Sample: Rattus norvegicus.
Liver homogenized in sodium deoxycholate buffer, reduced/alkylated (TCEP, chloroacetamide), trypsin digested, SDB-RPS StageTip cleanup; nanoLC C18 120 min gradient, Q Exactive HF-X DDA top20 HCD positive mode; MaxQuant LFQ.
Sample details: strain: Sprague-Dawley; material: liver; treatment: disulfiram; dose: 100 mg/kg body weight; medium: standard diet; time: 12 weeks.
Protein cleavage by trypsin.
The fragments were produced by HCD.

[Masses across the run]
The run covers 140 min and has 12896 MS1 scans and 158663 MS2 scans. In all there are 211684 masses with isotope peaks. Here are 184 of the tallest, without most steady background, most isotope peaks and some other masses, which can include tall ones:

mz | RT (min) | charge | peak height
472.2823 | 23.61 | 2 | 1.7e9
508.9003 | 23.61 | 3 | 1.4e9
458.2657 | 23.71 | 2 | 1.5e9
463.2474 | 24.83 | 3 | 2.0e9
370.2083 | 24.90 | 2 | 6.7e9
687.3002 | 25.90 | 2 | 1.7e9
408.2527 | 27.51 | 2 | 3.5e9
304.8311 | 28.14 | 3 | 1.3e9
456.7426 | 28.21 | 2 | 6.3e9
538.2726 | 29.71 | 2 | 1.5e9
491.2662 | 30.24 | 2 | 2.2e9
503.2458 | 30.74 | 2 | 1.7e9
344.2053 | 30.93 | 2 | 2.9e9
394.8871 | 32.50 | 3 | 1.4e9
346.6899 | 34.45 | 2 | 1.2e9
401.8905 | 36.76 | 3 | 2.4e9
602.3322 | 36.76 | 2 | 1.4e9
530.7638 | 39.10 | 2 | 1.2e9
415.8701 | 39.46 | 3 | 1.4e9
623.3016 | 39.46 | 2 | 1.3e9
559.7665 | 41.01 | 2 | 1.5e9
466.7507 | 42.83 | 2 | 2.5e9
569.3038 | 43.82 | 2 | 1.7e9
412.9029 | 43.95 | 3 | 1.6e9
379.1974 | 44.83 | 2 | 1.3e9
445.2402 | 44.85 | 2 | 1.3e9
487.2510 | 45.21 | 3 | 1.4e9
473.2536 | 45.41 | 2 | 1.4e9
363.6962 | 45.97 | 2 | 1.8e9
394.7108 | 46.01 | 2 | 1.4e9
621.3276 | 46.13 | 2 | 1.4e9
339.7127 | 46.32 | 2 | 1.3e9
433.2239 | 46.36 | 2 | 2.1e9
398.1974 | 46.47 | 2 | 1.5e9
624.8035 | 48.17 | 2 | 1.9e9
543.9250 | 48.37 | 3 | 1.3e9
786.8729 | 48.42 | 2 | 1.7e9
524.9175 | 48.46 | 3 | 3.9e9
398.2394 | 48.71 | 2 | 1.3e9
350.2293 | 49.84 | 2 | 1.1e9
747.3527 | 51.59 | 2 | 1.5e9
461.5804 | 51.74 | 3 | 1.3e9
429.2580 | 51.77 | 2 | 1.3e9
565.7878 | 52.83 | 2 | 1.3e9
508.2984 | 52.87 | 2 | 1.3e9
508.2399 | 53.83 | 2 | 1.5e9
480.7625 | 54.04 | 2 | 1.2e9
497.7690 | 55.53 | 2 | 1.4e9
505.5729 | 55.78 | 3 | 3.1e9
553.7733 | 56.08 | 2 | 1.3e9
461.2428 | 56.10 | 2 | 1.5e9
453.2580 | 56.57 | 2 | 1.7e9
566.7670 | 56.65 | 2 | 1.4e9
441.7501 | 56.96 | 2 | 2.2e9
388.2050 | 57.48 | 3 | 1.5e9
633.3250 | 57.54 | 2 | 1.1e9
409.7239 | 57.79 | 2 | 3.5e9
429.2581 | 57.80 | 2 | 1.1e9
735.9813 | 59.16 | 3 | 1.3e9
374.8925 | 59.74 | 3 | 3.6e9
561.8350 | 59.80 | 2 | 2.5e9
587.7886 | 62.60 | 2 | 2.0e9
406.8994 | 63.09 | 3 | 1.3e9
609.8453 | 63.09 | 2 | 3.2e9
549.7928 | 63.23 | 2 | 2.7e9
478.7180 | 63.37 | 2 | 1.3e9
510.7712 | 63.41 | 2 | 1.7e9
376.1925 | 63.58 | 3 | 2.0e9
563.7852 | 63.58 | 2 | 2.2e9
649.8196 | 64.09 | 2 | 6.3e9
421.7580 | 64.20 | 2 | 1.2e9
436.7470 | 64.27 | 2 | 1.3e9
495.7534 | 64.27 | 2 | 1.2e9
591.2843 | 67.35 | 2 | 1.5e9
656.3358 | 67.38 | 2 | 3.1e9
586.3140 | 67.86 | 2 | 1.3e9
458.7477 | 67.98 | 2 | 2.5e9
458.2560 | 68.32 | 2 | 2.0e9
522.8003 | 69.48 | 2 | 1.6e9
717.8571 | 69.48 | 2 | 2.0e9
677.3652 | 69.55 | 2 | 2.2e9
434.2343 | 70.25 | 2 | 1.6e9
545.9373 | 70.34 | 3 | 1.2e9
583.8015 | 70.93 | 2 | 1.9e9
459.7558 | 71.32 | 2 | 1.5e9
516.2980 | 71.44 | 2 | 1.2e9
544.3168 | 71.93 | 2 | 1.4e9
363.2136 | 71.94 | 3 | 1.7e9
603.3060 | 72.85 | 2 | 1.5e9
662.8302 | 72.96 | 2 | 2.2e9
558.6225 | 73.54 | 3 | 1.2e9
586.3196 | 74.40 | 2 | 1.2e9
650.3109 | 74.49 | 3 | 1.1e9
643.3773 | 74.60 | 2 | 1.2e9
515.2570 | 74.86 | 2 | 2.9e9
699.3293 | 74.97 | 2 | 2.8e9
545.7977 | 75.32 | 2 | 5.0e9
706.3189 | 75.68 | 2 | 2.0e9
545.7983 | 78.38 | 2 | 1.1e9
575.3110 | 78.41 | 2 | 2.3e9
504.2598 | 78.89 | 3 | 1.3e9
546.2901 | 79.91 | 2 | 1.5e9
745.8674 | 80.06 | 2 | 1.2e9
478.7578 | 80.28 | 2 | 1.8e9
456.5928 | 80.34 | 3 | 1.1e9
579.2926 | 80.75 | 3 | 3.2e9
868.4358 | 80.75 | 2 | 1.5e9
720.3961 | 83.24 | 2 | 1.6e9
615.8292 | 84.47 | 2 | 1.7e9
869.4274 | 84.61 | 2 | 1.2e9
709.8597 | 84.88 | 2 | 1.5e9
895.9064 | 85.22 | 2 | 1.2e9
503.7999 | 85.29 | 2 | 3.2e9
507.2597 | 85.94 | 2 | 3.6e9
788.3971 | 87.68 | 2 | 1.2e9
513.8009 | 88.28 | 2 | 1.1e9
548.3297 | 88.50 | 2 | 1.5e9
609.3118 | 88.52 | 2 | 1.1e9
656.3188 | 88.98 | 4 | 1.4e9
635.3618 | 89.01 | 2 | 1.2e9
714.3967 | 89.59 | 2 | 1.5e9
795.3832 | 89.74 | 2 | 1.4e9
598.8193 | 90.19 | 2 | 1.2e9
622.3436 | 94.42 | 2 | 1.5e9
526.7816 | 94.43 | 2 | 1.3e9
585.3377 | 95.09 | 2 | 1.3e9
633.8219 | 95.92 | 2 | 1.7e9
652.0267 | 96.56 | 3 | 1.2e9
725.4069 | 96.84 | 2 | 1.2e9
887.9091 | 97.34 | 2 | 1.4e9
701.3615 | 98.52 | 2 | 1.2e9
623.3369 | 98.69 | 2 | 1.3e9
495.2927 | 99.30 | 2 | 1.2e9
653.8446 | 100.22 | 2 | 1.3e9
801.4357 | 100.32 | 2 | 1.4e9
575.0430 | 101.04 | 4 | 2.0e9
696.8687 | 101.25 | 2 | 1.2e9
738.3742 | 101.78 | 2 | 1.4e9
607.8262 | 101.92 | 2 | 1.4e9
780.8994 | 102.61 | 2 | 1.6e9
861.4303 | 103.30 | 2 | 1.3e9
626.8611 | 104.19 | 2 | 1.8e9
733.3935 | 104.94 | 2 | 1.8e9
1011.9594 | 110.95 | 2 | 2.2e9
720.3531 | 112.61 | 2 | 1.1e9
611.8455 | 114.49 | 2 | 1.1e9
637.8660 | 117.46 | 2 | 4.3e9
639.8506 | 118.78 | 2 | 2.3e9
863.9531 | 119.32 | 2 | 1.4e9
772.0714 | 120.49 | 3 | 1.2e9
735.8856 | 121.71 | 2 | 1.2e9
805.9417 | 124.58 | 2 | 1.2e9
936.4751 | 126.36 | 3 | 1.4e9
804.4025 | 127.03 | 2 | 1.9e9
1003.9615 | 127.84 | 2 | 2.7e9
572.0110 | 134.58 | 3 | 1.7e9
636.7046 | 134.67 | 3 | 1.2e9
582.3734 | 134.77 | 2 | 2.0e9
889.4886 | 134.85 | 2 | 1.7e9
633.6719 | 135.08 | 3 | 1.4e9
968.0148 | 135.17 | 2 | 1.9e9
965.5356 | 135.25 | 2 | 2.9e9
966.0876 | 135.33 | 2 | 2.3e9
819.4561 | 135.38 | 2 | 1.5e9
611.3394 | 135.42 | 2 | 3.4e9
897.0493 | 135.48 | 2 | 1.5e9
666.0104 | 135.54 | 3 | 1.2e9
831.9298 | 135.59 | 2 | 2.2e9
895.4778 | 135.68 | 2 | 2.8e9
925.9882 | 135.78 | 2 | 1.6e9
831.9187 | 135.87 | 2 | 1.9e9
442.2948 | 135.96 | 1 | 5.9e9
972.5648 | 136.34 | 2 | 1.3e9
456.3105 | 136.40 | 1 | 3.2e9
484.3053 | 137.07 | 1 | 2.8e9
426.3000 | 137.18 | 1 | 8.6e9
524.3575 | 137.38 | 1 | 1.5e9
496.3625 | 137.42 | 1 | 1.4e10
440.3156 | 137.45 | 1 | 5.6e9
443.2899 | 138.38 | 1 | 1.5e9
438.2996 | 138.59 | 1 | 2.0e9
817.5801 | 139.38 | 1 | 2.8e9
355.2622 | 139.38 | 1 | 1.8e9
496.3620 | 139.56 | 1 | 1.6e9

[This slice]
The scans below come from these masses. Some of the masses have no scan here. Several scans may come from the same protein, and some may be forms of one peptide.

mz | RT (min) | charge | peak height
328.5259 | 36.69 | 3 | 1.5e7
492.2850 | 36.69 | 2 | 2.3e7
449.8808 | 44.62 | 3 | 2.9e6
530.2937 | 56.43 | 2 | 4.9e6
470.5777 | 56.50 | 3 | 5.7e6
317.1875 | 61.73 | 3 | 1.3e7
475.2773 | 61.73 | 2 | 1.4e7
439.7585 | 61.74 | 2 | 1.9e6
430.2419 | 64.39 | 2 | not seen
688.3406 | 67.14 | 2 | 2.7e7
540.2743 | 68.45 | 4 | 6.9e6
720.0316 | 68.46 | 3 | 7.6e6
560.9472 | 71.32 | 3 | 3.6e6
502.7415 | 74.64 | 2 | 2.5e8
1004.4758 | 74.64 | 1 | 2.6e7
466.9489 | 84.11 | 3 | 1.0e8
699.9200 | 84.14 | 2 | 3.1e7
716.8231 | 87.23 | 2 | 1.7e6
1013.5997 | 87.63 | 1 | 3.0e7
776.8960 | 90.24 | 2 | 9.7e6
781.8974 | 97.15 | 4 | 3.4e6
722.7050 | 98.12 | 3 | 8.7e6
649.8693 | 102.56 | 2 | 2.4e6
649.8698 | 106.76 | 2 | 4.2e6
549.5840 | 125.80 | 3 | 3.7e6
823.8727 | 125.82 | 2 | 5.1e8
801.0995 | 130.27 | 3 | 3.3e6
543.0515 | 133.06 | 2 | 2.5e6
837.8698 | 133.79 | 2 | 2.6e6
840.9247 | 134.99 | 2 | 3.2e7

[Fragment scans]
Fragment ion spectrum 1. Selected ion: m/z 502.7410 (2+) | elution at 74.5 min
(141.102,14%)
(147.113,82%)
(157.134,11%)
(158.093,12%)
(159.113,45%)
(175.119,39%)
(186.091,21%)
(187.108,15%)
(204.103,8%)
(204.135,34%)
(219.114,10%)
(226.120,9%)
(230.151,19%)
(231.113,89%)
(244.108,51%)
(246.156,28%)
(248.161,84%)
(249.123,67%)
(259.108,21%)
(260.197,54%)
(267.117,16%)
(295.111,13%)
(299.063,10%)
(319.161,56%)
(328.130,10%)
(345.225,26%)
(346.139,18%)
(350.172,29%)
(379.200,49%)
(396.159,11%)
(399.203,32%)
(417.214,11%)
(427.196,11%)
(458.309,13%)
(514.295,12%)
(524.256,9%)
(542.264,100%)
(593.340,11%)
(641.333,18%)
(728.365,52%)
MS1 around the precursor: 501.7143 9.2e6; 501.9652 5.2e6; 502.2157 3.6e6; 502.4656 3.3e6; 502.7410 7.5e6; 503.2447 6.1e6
Explained peaks: 147.11 (y1); 248.16 (y2); 379.20 (y3); 542.26 (y4); 641.33 (y5); 728.37 (y6); 230.15 (y2-18); 524.26 (y4-18); 259.11 (b2-18); 346.14 (b3-18); 249.12 (a2); 159.11 (SV-28 internal); 187.11 (SV internal); 267.12 (YM-28 internal); 295.11 (YM internal); 350.17 (SVY internal); 396.16 (YMT internal)
Top candidate: EFSVYMTK
P(correct): 0.99

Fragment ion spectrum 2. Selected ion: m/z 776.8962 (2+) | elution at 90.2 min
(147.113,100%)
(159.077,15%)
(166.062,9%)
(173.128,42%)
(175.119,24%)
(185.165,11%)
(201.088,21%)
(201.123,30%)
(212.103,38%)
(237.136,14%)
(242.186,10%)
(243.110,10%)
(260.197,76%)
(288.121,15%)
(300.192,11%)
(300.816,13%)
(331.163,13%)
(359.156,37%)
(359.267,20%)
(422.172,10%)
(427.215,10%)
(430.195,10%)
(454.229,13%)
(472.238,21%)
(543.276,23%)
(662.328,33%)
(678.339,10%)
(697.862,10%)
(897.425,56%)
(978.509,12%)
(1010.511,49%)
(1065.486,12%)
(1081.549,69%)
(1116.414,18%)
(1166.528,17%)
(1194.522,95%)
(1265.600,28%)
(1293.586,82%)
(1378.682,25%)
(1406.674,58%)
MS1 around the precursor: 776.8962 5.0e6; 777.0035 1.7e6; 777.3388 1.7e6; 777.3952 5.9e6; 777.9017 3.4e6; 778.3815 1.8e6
Explained peaks: 147.11 (y1); 260.20 (y2); 359.27 (y3); 897.43 (y8); 1010.51 (y9); 1081.55 (y10); 697.86 (y13^2+); 159.08 (b2); 359.16 (b4); 472.24 (b5); 543.28 (b6); 1065.49 (b11); 1194.52 (b12); 1293.59 (b13); 1406.67 (b14); 242.19 (y2-18); 212.10 (b3-18); 454.23 (b5-18); 331.16 (a4); 1166.53 (a12); 1265.60 (a13); 1378.68 (a14); 201.09 (AE internal); 288.12 (SAE internal); 430.20 (NSEV internal)
Top candidate: ASAELALGENSEVLK + a sodium ion in place of a proton (+21.982 Da) (site open)
P(correct): 0.90

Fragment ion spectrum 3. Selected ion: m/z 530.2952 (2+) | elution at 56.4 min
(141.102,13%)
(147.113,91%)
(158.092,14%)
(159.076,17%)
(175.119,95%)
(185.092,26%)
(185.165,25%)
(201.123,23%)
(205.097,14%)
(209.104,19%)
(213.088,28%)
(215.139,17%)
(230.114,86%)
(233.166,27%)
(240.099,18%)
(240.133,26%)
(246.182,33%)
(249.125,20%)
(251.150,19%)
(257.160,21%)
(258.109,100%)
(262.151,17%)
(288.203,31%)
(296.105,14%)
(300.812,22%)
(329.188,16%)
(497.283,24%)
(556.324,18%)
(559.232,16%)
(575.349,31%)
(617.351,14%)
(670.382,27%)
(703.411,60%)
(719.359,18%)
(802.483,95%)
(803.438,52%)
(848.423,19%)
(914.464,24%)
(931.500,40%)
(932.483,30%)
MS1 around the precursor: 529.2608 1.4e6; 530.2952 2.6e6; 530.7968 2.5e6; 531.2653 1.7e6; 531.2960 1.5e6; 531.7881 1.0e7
Explained peaks: 147.11 (y1); 246.18 (y2); 617.35 (y5); 803.44 (y6); 931.50 (y7); 257.16 (b2); 556.32 (b4); 914.46 (y7-17); 240.13 (b2-17)
Top candidate: KQWLQ(deam)EVK
P(correct): 0.95

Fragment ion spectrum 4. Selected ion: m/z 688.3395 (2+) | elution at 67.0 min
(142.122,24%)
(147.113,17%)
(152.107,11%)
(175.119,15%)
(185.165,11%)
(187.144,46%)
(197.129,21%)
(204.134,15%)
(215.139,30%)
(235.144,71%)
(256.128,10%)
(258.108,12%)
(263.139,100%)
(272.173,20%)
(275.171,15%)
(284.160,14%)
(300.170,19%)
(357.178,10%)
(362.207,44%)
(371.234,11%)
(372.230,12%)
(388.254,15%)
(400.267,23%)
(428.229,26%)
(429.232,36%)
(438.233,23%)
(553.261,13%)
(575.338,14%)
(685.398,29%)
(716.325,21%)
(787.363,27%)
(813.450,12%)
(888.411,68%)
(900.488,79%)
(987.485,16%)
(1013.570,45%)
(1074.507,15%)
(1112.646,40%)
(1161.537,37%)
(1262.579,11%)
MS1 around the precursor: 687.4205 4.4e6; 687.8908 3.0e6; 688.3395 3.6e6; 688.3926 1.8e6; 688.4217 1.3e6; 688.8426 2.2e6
Explained peaks: 147.11 (y1); 204.13 (y2); 275.17 (y3); 438.23 (y4); 553.26 (y5); 716.33 (y6); 787.36 (y7); 888.41 (y8); 987.49 (y9); 1074.51 (y10); 1161.54 (y11); 1262.58 (y12); 215.14 (b2); 197.13 (b2-18); 284.16 (b3-18); 187.14 (a2)
Top candidate: LTSSVTAYDYAGK
P(correct): 0.99
Further peaks fit a co-eluting peptide: YVVISQGLDKPR [z=2] - 175.12 (y1); 263.14 (b2); 272.17 (y2); 362.21 (b3); 400.27 (y3); 685.40 (y6); 900.49 (y8); 1013.57 (y9); 1112.65 (y10)

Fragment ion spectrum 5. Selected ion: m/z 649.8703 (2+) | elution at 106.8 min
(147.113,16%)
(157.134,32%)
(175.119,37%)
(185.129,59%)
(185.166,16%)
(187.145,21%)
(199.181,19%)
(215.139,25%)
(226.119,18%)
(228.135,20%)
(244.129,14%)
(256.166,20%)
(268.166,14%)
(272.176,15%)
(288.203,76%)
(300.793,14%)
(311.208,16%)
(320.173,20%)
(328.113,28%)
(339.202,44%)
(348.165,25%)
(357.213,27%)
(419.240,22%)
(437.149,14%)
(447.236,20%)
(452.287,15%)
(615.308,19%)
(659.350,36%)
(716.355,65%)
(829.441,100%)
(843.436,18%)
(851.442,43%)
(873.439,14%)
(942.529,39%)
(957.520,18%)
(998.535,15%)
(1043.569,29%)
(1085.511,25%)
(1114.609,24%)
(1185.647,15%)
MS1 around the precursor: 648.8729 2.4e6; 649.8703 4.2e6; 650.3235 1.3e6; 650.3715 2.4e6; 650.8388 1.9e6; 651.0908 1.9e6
Explained peaks: 175.12 (y1); 288.20 (y2); 615.31 (y5); 716.36 (y6); 829.44 (y7); 942.53 (y8); 1043.57 (y9); 1114.61 (y10); 1185.65 (y11); 185.13 (b2); 256.17 (b3); 357.21 (b4); 339.20 (b4-18); 452.29 (b5-18); 157.13 (a2); 187.15 (TI-28 internal); 215.14 (TI internal); 226.12 (AAT-18 internal); 244.13 (AAT internal); 328.11 (S(fo)PD internal)
Top candidate: IAATILTS(fo)PDLR
P(correct): 0.85
Competing matches: something unlisted, 0.15

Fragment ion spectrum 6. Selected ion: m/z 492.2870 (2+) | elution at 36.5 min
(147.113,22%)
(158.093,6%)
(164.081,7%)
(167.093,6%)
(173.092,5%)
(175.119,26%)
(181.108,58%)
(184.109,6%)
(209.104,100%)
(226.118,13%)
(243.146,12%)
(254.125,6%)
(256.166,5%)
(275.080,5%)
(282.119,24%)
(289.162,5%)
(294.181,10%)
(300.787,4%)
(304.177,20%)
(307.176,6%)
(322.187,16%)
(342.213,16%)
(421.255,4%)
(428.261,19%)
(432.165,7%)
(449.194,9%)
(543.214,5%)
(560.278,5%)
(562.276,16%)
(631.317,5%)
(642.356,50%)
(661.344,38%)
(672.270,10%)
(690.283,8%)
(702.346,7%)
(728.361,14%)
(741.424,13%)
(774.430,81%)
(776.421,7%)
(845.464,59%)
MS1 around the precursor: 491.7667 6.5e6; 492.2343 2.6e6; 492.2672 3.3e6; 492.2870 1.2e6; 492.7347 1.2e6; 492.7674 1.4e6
Explained peaks: 175.12 (y1); 642.36 (y5); 741.42 (y6); 243.15 (b2); 342.21 (b3); 158.09 (y1-17); 226.12 (b2-17); 421.26 (b4-18)
Top candidate: NKVPELQR
P(correct): 0.90

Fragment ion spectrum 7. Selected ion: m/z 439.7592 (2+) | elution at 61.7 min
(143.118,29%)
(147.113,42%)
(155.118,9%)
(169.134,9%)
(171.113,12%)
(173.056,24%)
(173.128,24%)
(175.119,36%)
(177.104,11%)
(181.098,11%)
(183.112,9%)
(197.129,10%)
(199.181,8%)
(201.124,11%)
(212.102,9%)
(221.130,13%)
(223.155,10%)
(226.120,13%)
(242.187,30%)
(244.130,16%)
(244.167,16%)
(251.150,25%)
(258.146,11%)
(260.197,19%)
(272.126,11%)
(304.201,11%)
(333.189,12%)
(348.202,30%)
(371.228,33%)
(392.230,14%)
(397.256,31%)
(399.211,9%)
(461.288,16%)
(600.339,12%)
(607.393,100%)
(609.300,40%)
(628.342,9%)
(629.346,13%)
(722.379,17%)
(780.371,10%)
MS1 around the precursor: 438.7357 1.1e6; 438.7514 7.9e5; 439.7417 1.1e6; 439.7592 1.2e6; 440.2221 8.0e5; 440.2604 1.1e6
Explained peaks: 147.11 (y1); 260.20 (y2); 397.26 (y3); 607.39 (y5); 304.20 (y5^2+); 173.06 (b2); 272.13 (b3); 242.19 (y2-18); 244.13 (a3); 348.20 (PIH internal); 461.29 (PIHL internal)
Top candidate: DGVPIHLK
P(correct): 0.98

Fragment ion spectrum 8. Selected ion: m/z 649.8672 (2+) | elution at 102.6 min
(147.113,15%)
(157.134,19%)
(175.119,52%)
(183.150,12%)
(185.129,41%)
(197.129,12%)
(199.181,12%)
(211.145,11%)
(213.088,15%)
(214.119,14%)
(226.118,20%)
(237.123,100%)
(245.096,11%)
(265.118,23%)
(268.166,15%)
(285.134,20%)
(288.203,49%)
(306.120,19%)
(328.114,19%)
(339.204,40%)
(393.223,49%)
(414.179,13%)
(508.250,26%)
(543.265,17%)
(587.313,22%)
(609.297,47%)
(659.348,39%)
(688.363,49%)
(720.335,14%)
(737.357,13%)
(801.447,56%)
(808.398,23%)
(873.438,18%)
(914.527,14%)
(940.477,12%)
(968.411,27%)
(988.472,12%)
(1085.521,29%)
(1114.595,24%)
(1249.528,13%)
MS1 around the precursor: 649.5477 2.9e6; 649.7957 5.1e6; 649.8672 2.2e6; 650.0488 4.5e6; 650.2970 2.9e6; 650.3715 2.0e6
The same precursor as scan 5, but 4 min earlier. A modification may sit on another residue here, which would move the fragments between the two sites. Shared peaks include scan 5's b2, y1, y2 and y10.
Explained peaks: 175.12 (y1); 288.20 (y2); 587.31 (y5); 688.36 (y6); 801.45 (y7); 914.53 (y8); 1114.60 (y10); 185.13 (b2); 157.13 (a2)
Top candidate: IAAT(fo)ILTSPDLR
P(correct): 0.85
Competing matches: something unlisted, 0.15

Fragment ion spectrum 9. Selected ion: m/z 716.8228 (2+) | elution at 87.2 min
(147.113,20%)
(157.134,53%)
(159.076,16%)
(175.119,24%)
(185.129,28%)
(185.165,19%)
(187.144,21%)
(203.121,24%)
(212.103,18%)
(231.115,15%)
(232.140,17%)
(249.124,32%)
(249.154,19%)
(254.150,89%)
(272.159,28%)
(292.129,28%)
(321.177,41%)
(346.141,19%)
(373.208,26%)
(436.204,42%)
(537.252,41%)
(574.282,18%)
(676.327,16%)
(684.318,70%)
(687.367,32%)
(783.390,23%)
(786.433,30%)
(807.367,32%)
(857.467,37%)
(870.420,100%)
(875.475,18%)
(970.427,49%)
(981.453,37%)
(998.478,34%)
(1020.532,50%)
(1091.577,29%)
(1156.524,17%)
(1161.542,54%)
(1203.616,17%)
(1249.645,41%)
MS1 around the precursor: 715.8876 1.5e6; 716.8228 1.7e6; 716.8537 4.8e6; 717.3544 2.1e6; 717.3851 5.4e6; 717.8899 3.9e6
Relative to scan 1, this peptide measures about 428.16 Da heavier. Moved by the same mass: scan 1's y2 to 676.33 (y5 here), y3 to 807.37 (y6 here), y4 to 970.43 (y7 here), y6 to 1156.52 (y9 here).
Explained peaks: 175.12 (y1); 232.14 (y2); 676.33 (y5); 807.37 (y6); 970.43 (y7); 1156.52 (y9); 346.14 (b3-18); 249.12 (a2)
Top candidate: EFSVYMTK(succ)DGR
P(correct): 0.90

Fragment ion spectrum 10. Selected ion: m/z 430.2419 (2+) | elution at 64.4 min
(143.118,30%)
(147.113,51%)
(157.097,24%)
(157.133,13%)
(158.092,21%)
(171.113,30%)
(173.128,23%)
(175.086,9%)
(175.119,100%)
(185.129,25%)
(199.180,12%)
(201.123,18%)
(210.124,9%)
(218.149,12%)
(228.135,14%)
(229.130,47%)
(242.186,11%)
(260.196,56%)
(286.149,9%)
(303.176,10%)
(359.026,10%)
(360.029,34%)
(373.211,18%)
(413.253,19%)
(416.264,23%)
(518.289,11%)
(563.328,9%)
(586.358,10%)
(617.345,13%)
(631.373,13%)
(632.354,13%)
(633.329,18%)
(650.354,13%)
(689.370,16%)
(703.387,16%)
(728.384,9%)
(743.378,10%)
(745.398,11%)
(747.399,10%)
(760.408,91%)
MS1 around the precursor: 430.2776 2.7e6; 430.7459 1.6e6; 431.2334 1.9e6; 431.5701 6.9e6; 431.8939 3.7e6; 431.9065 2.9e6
Explained peaks: 175.12 (y1); 303.18 (y2); 416.26 (y3); 563.33 (y4); 632.35 (y5); 703.39 (y6); 760.41 (y7); 157.10 (b2); 228.14 (b3); 158.09 (y1-17); 286.15 (y2-17); 743.38 (y7-17); 210.12 (b3-18)
Top candidate: VGAS(-h2o)FLQR
P(correct): 0.90

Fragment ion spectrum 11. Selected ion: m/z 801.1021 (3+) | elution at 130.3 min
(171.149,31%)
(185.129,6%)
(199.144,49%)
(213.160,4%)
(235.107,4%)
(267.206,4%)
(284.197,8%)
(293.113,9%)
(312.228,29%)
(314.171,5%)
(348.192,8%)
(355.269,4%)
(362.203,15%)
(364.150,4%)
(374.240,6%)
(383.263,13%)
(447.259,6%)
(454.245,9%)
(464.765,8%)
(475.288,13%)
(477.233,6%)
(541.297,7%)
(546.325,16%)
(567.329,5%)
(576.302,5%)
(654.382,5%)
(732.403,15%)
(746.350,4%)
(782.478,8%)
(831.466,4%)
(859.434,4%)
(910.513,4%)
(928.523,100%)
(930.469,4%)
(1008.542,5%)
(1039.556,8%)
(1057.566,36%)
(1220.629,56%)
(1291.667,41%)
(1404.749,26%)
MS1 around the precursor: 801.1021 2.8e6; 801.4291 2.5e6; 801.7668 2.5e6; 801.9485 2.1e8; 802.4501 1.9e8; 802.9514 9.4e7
Explained peaks: none made
Top candidate: not identified

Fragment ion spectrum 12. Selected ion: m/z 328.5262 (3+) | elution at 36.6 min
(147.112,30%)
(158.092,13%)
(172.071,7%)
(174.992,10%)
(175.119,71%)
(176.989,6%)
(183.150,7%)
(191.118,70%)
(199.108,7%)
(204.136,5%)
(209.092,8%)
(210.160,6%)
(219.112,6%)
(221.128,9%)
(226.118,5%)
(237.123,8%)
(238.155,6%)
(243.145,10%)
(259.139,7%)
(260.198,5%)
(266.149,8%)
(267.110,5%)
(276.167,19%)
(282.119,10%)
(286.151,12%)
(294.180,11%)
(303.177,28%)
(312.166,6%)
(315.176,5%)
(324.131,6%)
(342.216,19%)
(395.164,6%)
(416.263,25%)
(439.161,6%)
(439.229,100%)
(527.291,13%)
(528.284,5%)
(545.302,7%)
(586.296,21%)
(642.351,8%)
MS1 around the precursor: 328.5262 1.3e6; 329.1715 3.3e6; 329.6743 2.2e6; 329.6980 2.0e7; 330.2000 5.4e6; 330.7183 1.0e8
Same neutral mass as scan 6, at another charge and at about the same time. The peaks in common include scan 6's b2, b3, y1 and y5.
Explained peaks: 175.12 (y1); 303.18 (y2); 416.26 (y3); 545.30 (y4); 642.35 (y5); 243.15 (b2); 342.22 (b3); 158.09 (y1-17); 286.15 (y2-17); 527.29 (y4-18); 528.28 (y4-17); 226.12 (b2-17)
Top candidate: NKVPELQR
P(correct): 0.99

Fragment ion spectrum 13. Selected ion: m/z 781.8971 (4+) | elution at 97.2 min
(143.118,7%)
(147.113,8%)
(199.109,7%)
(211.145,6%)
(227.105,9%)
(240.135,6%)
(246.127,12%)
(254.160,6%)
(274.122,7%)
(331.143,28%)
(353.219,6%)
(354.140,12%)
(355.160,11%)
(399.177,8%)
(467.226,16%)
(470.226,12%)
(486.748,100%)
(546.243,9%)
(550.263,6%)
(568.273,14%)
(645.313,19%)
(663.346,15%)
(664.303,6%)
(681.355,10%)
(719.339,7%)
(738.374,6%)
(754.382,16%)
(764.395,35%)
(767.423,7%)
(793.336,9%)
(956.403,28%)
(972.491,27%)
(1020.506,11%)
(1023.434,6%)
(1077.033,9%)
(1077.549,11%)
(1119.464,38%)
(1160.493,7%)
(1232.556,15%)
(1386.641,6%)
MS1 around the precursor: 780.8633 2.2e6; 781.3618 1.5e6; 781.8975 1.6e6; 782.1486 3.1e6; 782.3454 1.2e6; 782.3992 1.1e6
Explained peaks: 147.11 (y1); 719.34 (y5); 972.49 (y7); 486.75 (y7^2+); 211.15 (b2); 767.42 (b7); 681.36 (b12^2+); 1077.03 (b20^2+); 355.16 (PEQ internal); 470.23 (PTGVD internal)
Top candidate: IPEQSVLLLHAC(cam)AHNPTGVDPRPEQW(diox)K
P(correct): 0.35
Competing matches: something unlisted, 0.65

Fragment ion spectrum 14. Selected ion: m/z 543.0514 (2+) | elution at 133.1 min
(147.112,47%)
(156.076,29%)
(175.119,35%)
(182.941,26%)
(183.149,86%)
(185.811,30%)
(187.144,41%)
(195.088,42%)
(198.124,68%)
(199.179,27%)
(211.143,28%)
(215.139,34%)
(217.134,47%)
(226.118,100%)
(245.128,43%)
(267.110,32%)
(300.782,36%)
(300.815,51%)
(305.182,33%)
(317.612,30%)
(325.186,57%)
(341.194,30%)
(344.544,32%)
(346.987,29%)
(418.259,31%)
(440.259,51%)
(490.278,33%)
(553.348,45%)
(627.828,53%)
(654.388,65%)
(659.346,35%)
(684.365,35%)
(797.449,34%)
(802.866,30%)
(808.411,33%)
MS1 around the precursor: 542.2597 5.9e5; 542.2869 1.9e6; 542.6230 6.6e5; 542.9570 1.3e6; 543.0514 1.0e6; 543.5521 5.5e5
Explained peaks: none made
Top candidate: none found

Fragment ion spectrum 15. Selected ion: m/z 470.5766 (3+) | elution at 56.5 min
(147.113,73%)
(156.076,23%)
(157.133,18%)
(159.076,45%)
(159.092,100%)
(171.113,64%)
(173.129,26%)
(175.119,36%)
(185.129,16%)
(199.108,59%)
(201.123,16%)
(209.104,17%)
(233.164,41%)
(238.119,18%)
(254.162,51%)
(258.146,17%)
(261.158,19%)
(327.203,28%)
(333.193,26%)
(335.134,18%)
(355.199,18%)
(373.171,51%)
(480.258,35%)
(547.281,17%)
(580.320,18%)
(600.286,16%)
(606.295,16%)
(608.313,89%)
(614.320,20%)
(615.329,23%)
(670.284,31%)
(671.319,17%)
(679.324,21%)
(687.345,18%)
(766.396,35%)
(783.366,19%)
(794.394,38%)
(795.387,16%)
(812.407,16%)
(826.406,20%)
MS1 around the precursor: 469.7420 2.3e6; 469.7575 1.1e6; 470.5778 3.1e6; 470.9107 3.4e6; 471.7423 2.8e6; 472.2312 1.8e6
Explained peaks: 147.11 (y1); 333.19 (y2); 687.35 (y5); 199.11 (b2); 355.20 (b4); 238.12 (b3-18); 171.11 (a2); 327.20 (a4); 258.15 (TGV internal); 373.17 (TGVD internal); 480.26 (PRPE internal); 608.31 (PRPEQ internal); 794.39 (PRPEQW internal); 159.09 (Imm-W)
Top candidate: PTGVDPRPEQWK
P(correct): 0.65
Competing matches: something unlisted, 0.35

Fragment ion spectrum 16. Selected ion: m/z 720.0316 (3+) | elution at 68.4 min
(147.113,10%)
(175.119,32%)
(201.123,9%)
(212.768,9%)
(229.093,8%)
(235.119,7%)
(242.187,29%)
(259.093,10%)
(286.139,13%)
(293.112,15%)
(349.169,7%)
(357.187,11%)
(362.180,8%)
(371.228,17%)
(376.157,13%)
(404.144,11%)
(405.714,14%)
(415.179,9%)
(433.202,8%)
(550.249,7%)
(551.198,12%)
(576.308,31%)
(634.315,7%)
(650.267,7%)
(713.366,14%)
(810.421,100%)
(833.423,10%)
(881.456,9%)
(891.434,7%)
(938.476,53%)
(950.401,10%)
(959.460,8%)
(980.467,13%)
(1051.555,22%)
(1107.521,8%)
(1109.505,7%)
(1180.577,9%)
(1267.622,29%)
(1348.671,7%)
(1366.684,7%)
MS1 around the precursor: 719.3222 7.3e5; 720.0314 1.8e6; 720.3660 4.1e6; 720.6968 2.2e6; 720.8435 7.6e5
Explained peaks: 175.12 (y1); 576.31 (y6); 713.37 (y7); 357.19 (y7^2+); 810.42 (y8); 405.71 (y8^2+); 881.46 (y9); 938.48 (y10); 1051.56 (y11); 1267.62 (y13); 634.32 (y13^2+); 1366.68 (y14); 242.19 (b2); 371.23 (b3); 891.43 (b7); 1107.52 (b9); 1348.67 (b12); 235.12 (PH internal); 259.09 (EE internal); 293.11 (EY internal); 550.25 (KEEY internal); 551.20 (EEYE internal)
Top candidate: IKEEYEVSELGAPHGSASVR
P(correct): 0.99

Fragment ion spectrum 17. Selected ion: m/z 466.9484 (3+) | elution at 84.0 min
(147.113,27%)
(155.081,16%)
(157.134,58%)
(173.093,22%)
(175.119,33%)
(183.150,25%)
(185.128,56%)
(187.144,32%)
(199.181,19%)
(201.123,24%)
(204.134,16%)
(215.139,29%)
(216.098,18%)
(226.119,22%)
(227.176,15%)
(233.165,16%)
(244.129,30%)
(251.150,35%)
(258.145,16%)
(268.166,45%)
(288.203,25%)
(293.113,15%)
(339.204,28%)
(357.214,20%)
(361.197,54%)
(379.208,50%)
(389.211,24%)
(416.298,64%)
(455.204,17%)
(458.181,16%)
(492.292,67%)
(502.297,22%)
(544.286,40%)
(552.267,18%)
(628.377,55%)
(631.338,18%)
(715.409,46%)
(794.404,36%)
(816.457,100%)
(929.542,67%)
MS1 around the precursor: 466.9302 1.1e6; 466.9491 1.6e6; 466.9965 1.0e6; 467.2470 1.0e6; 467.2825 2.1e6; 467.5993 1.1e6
Compared with scan 5, the neutral mass is about 100.10 Da heavier. Shared peaks include scan 5's b2 and b4. Moved by the same mass: scan 5's y5 to 715.41 (y6 here), y6 to 816.46 (y7 here), y7 to 929.54 (y8 here).
Explained peaks: 147.11 (y1); 416.30 (y3); 628.38 (y5); 715.41 (y6); 816.46 (y7); 929.54 (y8); 185.13 (b2); 357.21 (b4); 339.20 (b4-18); 157.13 (a2); 226.12 (AAT-18 internal); 244.13 (AAT internal)
Top candidate: IAATILTSPDLRK
P(correct): 0.99
Further peaks fit a co-eluting peptide: HLQIIYEINQK [z=3] - 251.15 (b2); 379.21 (b3); 389.21 (y3); 492.29 (b4); 502.30 (y4); 631.34 (y5); 794.40 (y6)

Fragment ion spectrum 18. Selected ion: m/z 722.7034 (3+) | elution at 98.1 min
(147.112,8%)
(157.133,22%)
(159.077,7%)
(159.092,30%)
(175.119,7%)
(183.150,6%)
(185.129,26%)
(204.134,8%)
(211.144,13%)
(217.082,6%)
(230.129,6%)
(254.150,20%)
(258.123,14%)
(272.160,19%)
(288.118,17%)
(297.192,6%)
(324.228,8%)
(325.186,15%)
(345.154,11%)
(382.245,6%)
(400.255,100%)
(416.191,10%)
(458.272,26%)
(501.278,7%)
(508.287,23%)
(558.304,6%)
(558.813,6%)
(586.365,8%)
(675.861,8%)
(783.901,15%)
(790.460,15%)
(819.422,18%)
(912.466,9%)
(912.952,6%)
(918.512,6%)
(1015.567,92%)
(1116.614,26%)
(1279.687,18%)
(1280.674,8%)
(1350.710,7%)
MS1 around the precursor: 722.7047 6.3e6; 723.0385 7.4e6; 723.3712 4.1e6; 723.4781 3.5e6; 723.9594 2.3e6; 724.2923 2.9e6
Explained peaks: 175.12 (y1); 458.27 (y4); 586.37 (y5); 790.46 (y7); 918.51 (y8); 1015.57 (y9); 508.29 (y9^2+); 1116.61 (y10); 558.81 (y10^2+); 1279.69 (y11); 1350.71 (y12); 675.86 (y12^2+); 783.90 (y14^2+); 819.42 (y15^2+); 912.47 (y16^2+); 185.13 (b2); 272.16 (b3); 254.15 (b3-18); 325.19 (b4-18); 157.13 (a2); 159.08 (AS internal); 217.08 (SE internal); 230.13 (AW-28 internal); 258.12 (AW internal); 288.12 (ASE internal); 345.15 (SAW internal); 416.19 (ASAW internal); 558.30 (PQGFK internal); 159.09 (Imm-W)
Top candidate: LASAWASEAYTPQGFKPVSR
P(correct): 0.99

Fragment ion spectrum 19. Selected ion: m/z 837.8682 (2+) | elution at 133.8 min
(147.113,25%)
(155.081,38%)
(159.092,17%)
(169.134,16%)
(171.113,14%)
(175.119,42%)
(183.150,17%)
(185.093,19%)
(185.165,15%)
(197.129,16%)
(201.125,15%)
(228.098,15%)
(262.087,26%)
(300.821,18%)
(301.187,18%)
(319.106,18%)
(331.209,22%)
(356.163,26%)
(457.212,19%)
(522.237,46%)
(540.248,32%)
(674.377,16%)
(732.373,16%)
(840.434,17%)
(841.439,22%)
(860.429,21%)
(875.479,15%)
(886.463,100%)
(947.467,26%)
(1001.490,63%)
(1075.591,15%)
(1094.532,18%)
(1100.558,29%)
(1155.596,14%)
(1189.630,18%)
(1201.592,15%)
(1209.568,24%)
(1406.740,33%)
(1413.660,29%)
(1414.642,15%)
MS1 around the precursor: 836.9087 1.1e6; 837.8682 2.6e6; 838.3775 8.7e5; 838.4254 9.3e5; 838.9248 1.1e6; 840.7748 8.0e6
Explained peaks: 147.11 (y1); 732.37 (y6); 860.43 (y8); 947.47 (y9); 1094.53 (y10); 1209.57 (y11); 1413.66 (y13); 262.09 (b2); 319.11 (b3)
Top candidate: TC(cam)GFDFSGALEDIS(fo)K
P(correct): 0.85
Competing matches: something unlisted, 0.15

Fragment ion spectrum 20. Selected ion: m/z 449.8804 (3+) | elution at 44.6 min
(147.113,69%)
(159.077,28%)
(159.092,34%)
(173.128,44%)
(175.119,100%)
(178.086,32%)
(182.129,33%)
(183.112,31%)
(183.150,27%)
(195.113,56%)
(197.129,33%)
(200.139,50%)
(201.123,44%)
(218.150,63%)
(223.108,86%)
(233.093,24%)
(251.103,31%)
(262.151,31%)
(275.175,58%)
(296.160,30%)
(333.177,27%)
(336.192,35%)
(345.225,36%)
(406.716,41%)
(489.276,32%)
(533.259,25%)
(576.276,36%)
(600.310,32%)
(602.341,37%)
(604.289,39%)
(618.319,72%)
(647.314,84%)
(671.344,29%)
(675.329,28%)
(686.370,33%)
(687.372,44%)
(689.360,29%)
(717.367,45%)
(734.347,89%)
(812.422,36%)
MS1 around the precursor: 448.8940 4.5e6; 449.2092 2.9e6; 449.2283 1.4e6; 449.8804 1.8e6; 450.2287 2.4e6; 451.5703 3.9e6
Explained peaks: 175.12 (y1); 345.23 (y3); 602.34 (y5); 717.37 (y6); 159.08 (b2); 159.09 (Imm-W)
Top candidate: ASGDGDKDAWAVR
P(correct): 0.85
Competing matches: something unlisted, 0.15

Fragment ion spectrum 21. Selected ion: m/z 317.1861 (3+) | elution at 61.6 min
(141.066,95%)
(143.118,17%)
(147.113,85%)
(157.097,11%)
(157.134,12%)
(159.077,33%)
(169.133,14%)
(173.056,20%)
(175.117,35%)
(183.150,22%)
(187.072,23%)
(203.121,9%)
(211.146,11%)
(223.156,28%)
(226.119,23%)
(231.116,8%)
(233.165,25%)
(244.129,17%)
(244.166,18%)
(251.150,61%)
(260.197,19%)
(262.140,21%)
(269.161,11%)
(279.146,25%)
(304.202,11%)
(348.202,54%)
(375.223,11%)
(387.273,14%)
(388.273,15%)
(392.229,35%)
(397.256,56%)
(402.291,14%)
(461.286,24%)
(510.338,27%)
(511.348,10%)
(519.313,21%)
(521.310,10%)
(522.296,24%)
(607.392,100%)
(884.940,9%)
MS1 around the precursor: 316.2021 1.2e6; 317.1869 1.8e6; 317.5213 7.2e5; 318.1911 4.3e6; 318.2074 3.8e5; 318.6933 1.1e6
Compared with scan 7, this peptide measures about 71.03 Da heavier. The two peak together, so the shorter may have broken off the longer in the ion source. Recurring here: that scan's y1, y2, y3, y5 and y5^2+.
Explained peaks: 147.11 (y1); 260.20 (y2); 397.26 (y3); 510.34 (y4); 607.39 (y5); 304.20 (y5^2+); 187.07 (b2); 159.08 (a2); 348.20 (PIH internal); 461.29 (PIHL internal)
Top candidate: ADGVPIHLK
P(correct): 0.99

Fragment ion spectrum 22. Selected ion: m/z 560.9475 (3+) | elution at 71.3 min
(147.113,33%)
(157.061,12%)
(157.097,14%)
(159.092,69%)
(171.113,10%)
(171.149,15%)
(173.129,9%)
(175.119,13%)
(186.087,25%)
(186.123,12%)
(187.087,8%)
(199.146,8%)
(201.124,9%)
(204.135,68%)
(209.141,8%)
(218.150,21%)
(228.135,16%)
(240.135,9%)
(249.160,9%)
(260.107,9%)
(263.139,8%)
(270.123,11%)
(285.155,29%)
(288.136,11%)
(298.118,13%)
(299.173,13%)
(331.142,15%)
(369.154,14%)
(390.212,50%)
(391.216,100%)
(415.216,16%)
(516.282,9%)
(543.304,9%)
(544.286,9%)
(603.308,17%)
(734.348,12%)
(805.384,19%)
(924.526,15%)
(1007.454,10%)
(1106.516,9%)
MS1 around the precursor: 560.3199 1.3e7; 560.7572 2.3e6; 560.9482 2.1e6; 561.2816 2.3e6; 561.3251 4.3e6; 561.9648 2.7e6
Explained peaks: 147.11 (y1); 218.15 (y2); 1007.45 (y8); 1106.52 (y9); 157.10 (b2); 228.14 (b3); 603.31 (b11^2+); 201.12 (y2-17)
Top candidate: VGAFTVVC(cam)K(cam)DAEEAK
P(correct): 0.60
Competing matches: VGAFTVVC(cam)KDAE(cam)EAK, 0.05; VGAFTVVC(cam)KDAEE(cam)AK, 0.05; something unlisted, 0.30

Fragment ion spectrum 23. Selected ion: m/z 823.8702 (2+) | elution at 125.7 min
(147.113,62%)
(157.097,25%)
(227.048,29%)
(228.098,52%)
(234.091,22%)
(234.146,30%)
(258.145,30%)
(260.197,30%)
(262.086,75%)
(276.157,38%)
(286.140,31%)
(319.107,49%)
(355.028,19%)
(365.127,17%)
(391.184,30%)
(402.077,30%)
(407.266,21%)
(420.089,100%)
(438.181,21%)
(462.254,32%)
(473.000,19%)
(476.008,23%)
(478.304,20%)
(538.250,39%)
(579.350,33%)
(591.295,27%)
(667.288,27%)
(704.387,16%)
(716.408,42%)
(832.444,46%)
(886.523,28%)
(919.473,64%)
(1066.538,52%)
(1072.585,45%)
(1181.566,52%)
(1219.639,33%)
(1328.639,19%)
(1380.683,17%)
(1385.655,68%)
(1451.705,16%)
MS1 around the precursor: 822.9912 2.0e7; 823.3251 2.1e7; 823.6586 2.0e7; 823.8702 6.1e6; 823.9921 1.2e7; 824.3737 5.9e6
Relative to scan 19, this peptide measures about 28.00 Da lighter. Recurring here: scan 19's b2, b3 and y1. Shifted by that mass: that scan's y6 to 704.39, y8 to 832.44, y9 to 919.47, y10 to 1066.54, y11 to 1181.57.
Explained peaks: 147.11 (y1); 234.15 (y2); 462.25 (y4); 591.30 (y5); 704.39 (y6); 832.44 (y8); 919.47 (y9); 1066.54 (y10); 1181.57 (y11); 1328.64 (y12); 1385.66 (y13); 262.09 (b2); 319.11 (b3); 234.09 (a2); 365.13 (C(cam)GF internal)
Top candidate: TC(cam)GFDFSGALEDISK
P(correct): 0.99

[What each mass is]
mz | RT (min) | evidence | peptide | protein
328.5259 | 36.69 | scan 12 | NKVPELQR | Cox7a2l
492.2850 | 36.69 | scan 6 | NKVPELQR | Cox7a2l
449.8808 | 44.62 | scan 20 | ASGDGDKDAWAVR | Got2
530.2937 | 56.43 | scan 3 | KQWLQ(deam)EVK | Got2
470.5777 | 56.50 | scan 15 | PTGVDPRPEQWK (uncertain) | Got2, if the peptide is right
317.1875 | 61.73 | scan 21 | ADGVPIHLK | Cox7a2l
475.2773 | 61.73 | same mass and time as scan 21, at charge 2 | ADGVPIHLK | Cox7a2l
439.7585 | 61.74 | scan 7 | DGVPIHLK | Cox7a2l
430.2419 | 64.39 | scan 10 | VGAS(-h2o)FLQR | Got2
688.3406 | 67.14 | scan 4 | LTSSVTAYDYAGK | Cox7a2l
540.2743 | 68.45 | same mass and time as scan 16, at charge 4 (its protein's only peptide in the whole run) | IKEEYEVSELGAPHGSASVR | ifitm3 (rests on one peptide)
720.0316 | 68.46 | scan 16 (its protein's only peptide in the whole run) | IKEEYEVSELGAPHGSASVR | ifitm3 (rests on one peptide)
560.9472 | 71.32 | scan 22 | VGAFTVVC(cam)K(cam)DAEEAK (uncertain) | Got2, if the peptide is right
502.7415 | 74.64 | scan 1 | EFSVYMTK | Got2
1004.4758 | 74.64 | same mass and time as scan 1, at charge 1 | EFSVYMTK | Got2
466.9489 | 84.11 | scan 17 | IAATILTSPDLRK | Got2
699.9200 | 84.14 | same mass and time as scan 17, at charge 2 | IAATILTSPDLRK | Got2
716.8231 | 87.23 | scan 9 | EFSVYMTK(succ)DGR | Got2
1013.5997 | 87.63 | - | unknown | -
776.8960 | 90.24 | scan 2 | ASAELALGENSEVLK with a sodium ion in place of a proton (+21.982 Da) (unlocalised) | Got2
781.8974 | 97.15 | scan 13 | IPEQSVLLLHAC(cam)AHNPTGVDPRPEQW(diox)K (only a guess) | Got2, if the peptide is right
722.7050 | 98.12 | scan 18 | LASAWASEAYTPQGFKPVSR | Cox7a2l
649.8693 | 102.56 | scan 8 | IAAT(fo)ILTSPDLR | Got2
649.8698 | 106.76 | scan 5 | IAATILTS(fo)PDLR | Got2
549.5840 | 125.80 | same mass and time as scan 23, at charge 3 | TC(cam)GFDFSGALEDISK | Got2
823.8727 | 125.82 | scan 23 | TC(cam)GFDFSGALEDISK | Got2
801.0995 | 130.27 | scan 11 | unknown | -
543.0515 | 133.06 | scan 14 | unknown | -
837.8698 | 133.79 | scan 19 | TC(cam)GFDFSGALEDIS(fo)K | Got2
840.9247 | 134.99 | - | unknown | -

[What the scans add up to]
- Scans 1, 2, 3, 5, 8, 9, 10, 17, 19, 20 and 23: 9 peptides of Aspartate aminotransferase, mitochondrial (Got2, P00507). These scans cover residues 108-122, 140-147, 186-200, 250-262, 326-345 and 397-407 of its 430 residues. Scans 13, 15 and 22 may belong here too.
- Scans 4, 6, 7, 12, 18 and 21: 5 peptides of Cytochrome c oxidase subunit 7A2-like, mitochondrial (Cox7a2l, A0A8I6GHX2). These scans cover residues 12-31, 44-64 and 91-99 of its 135 residues.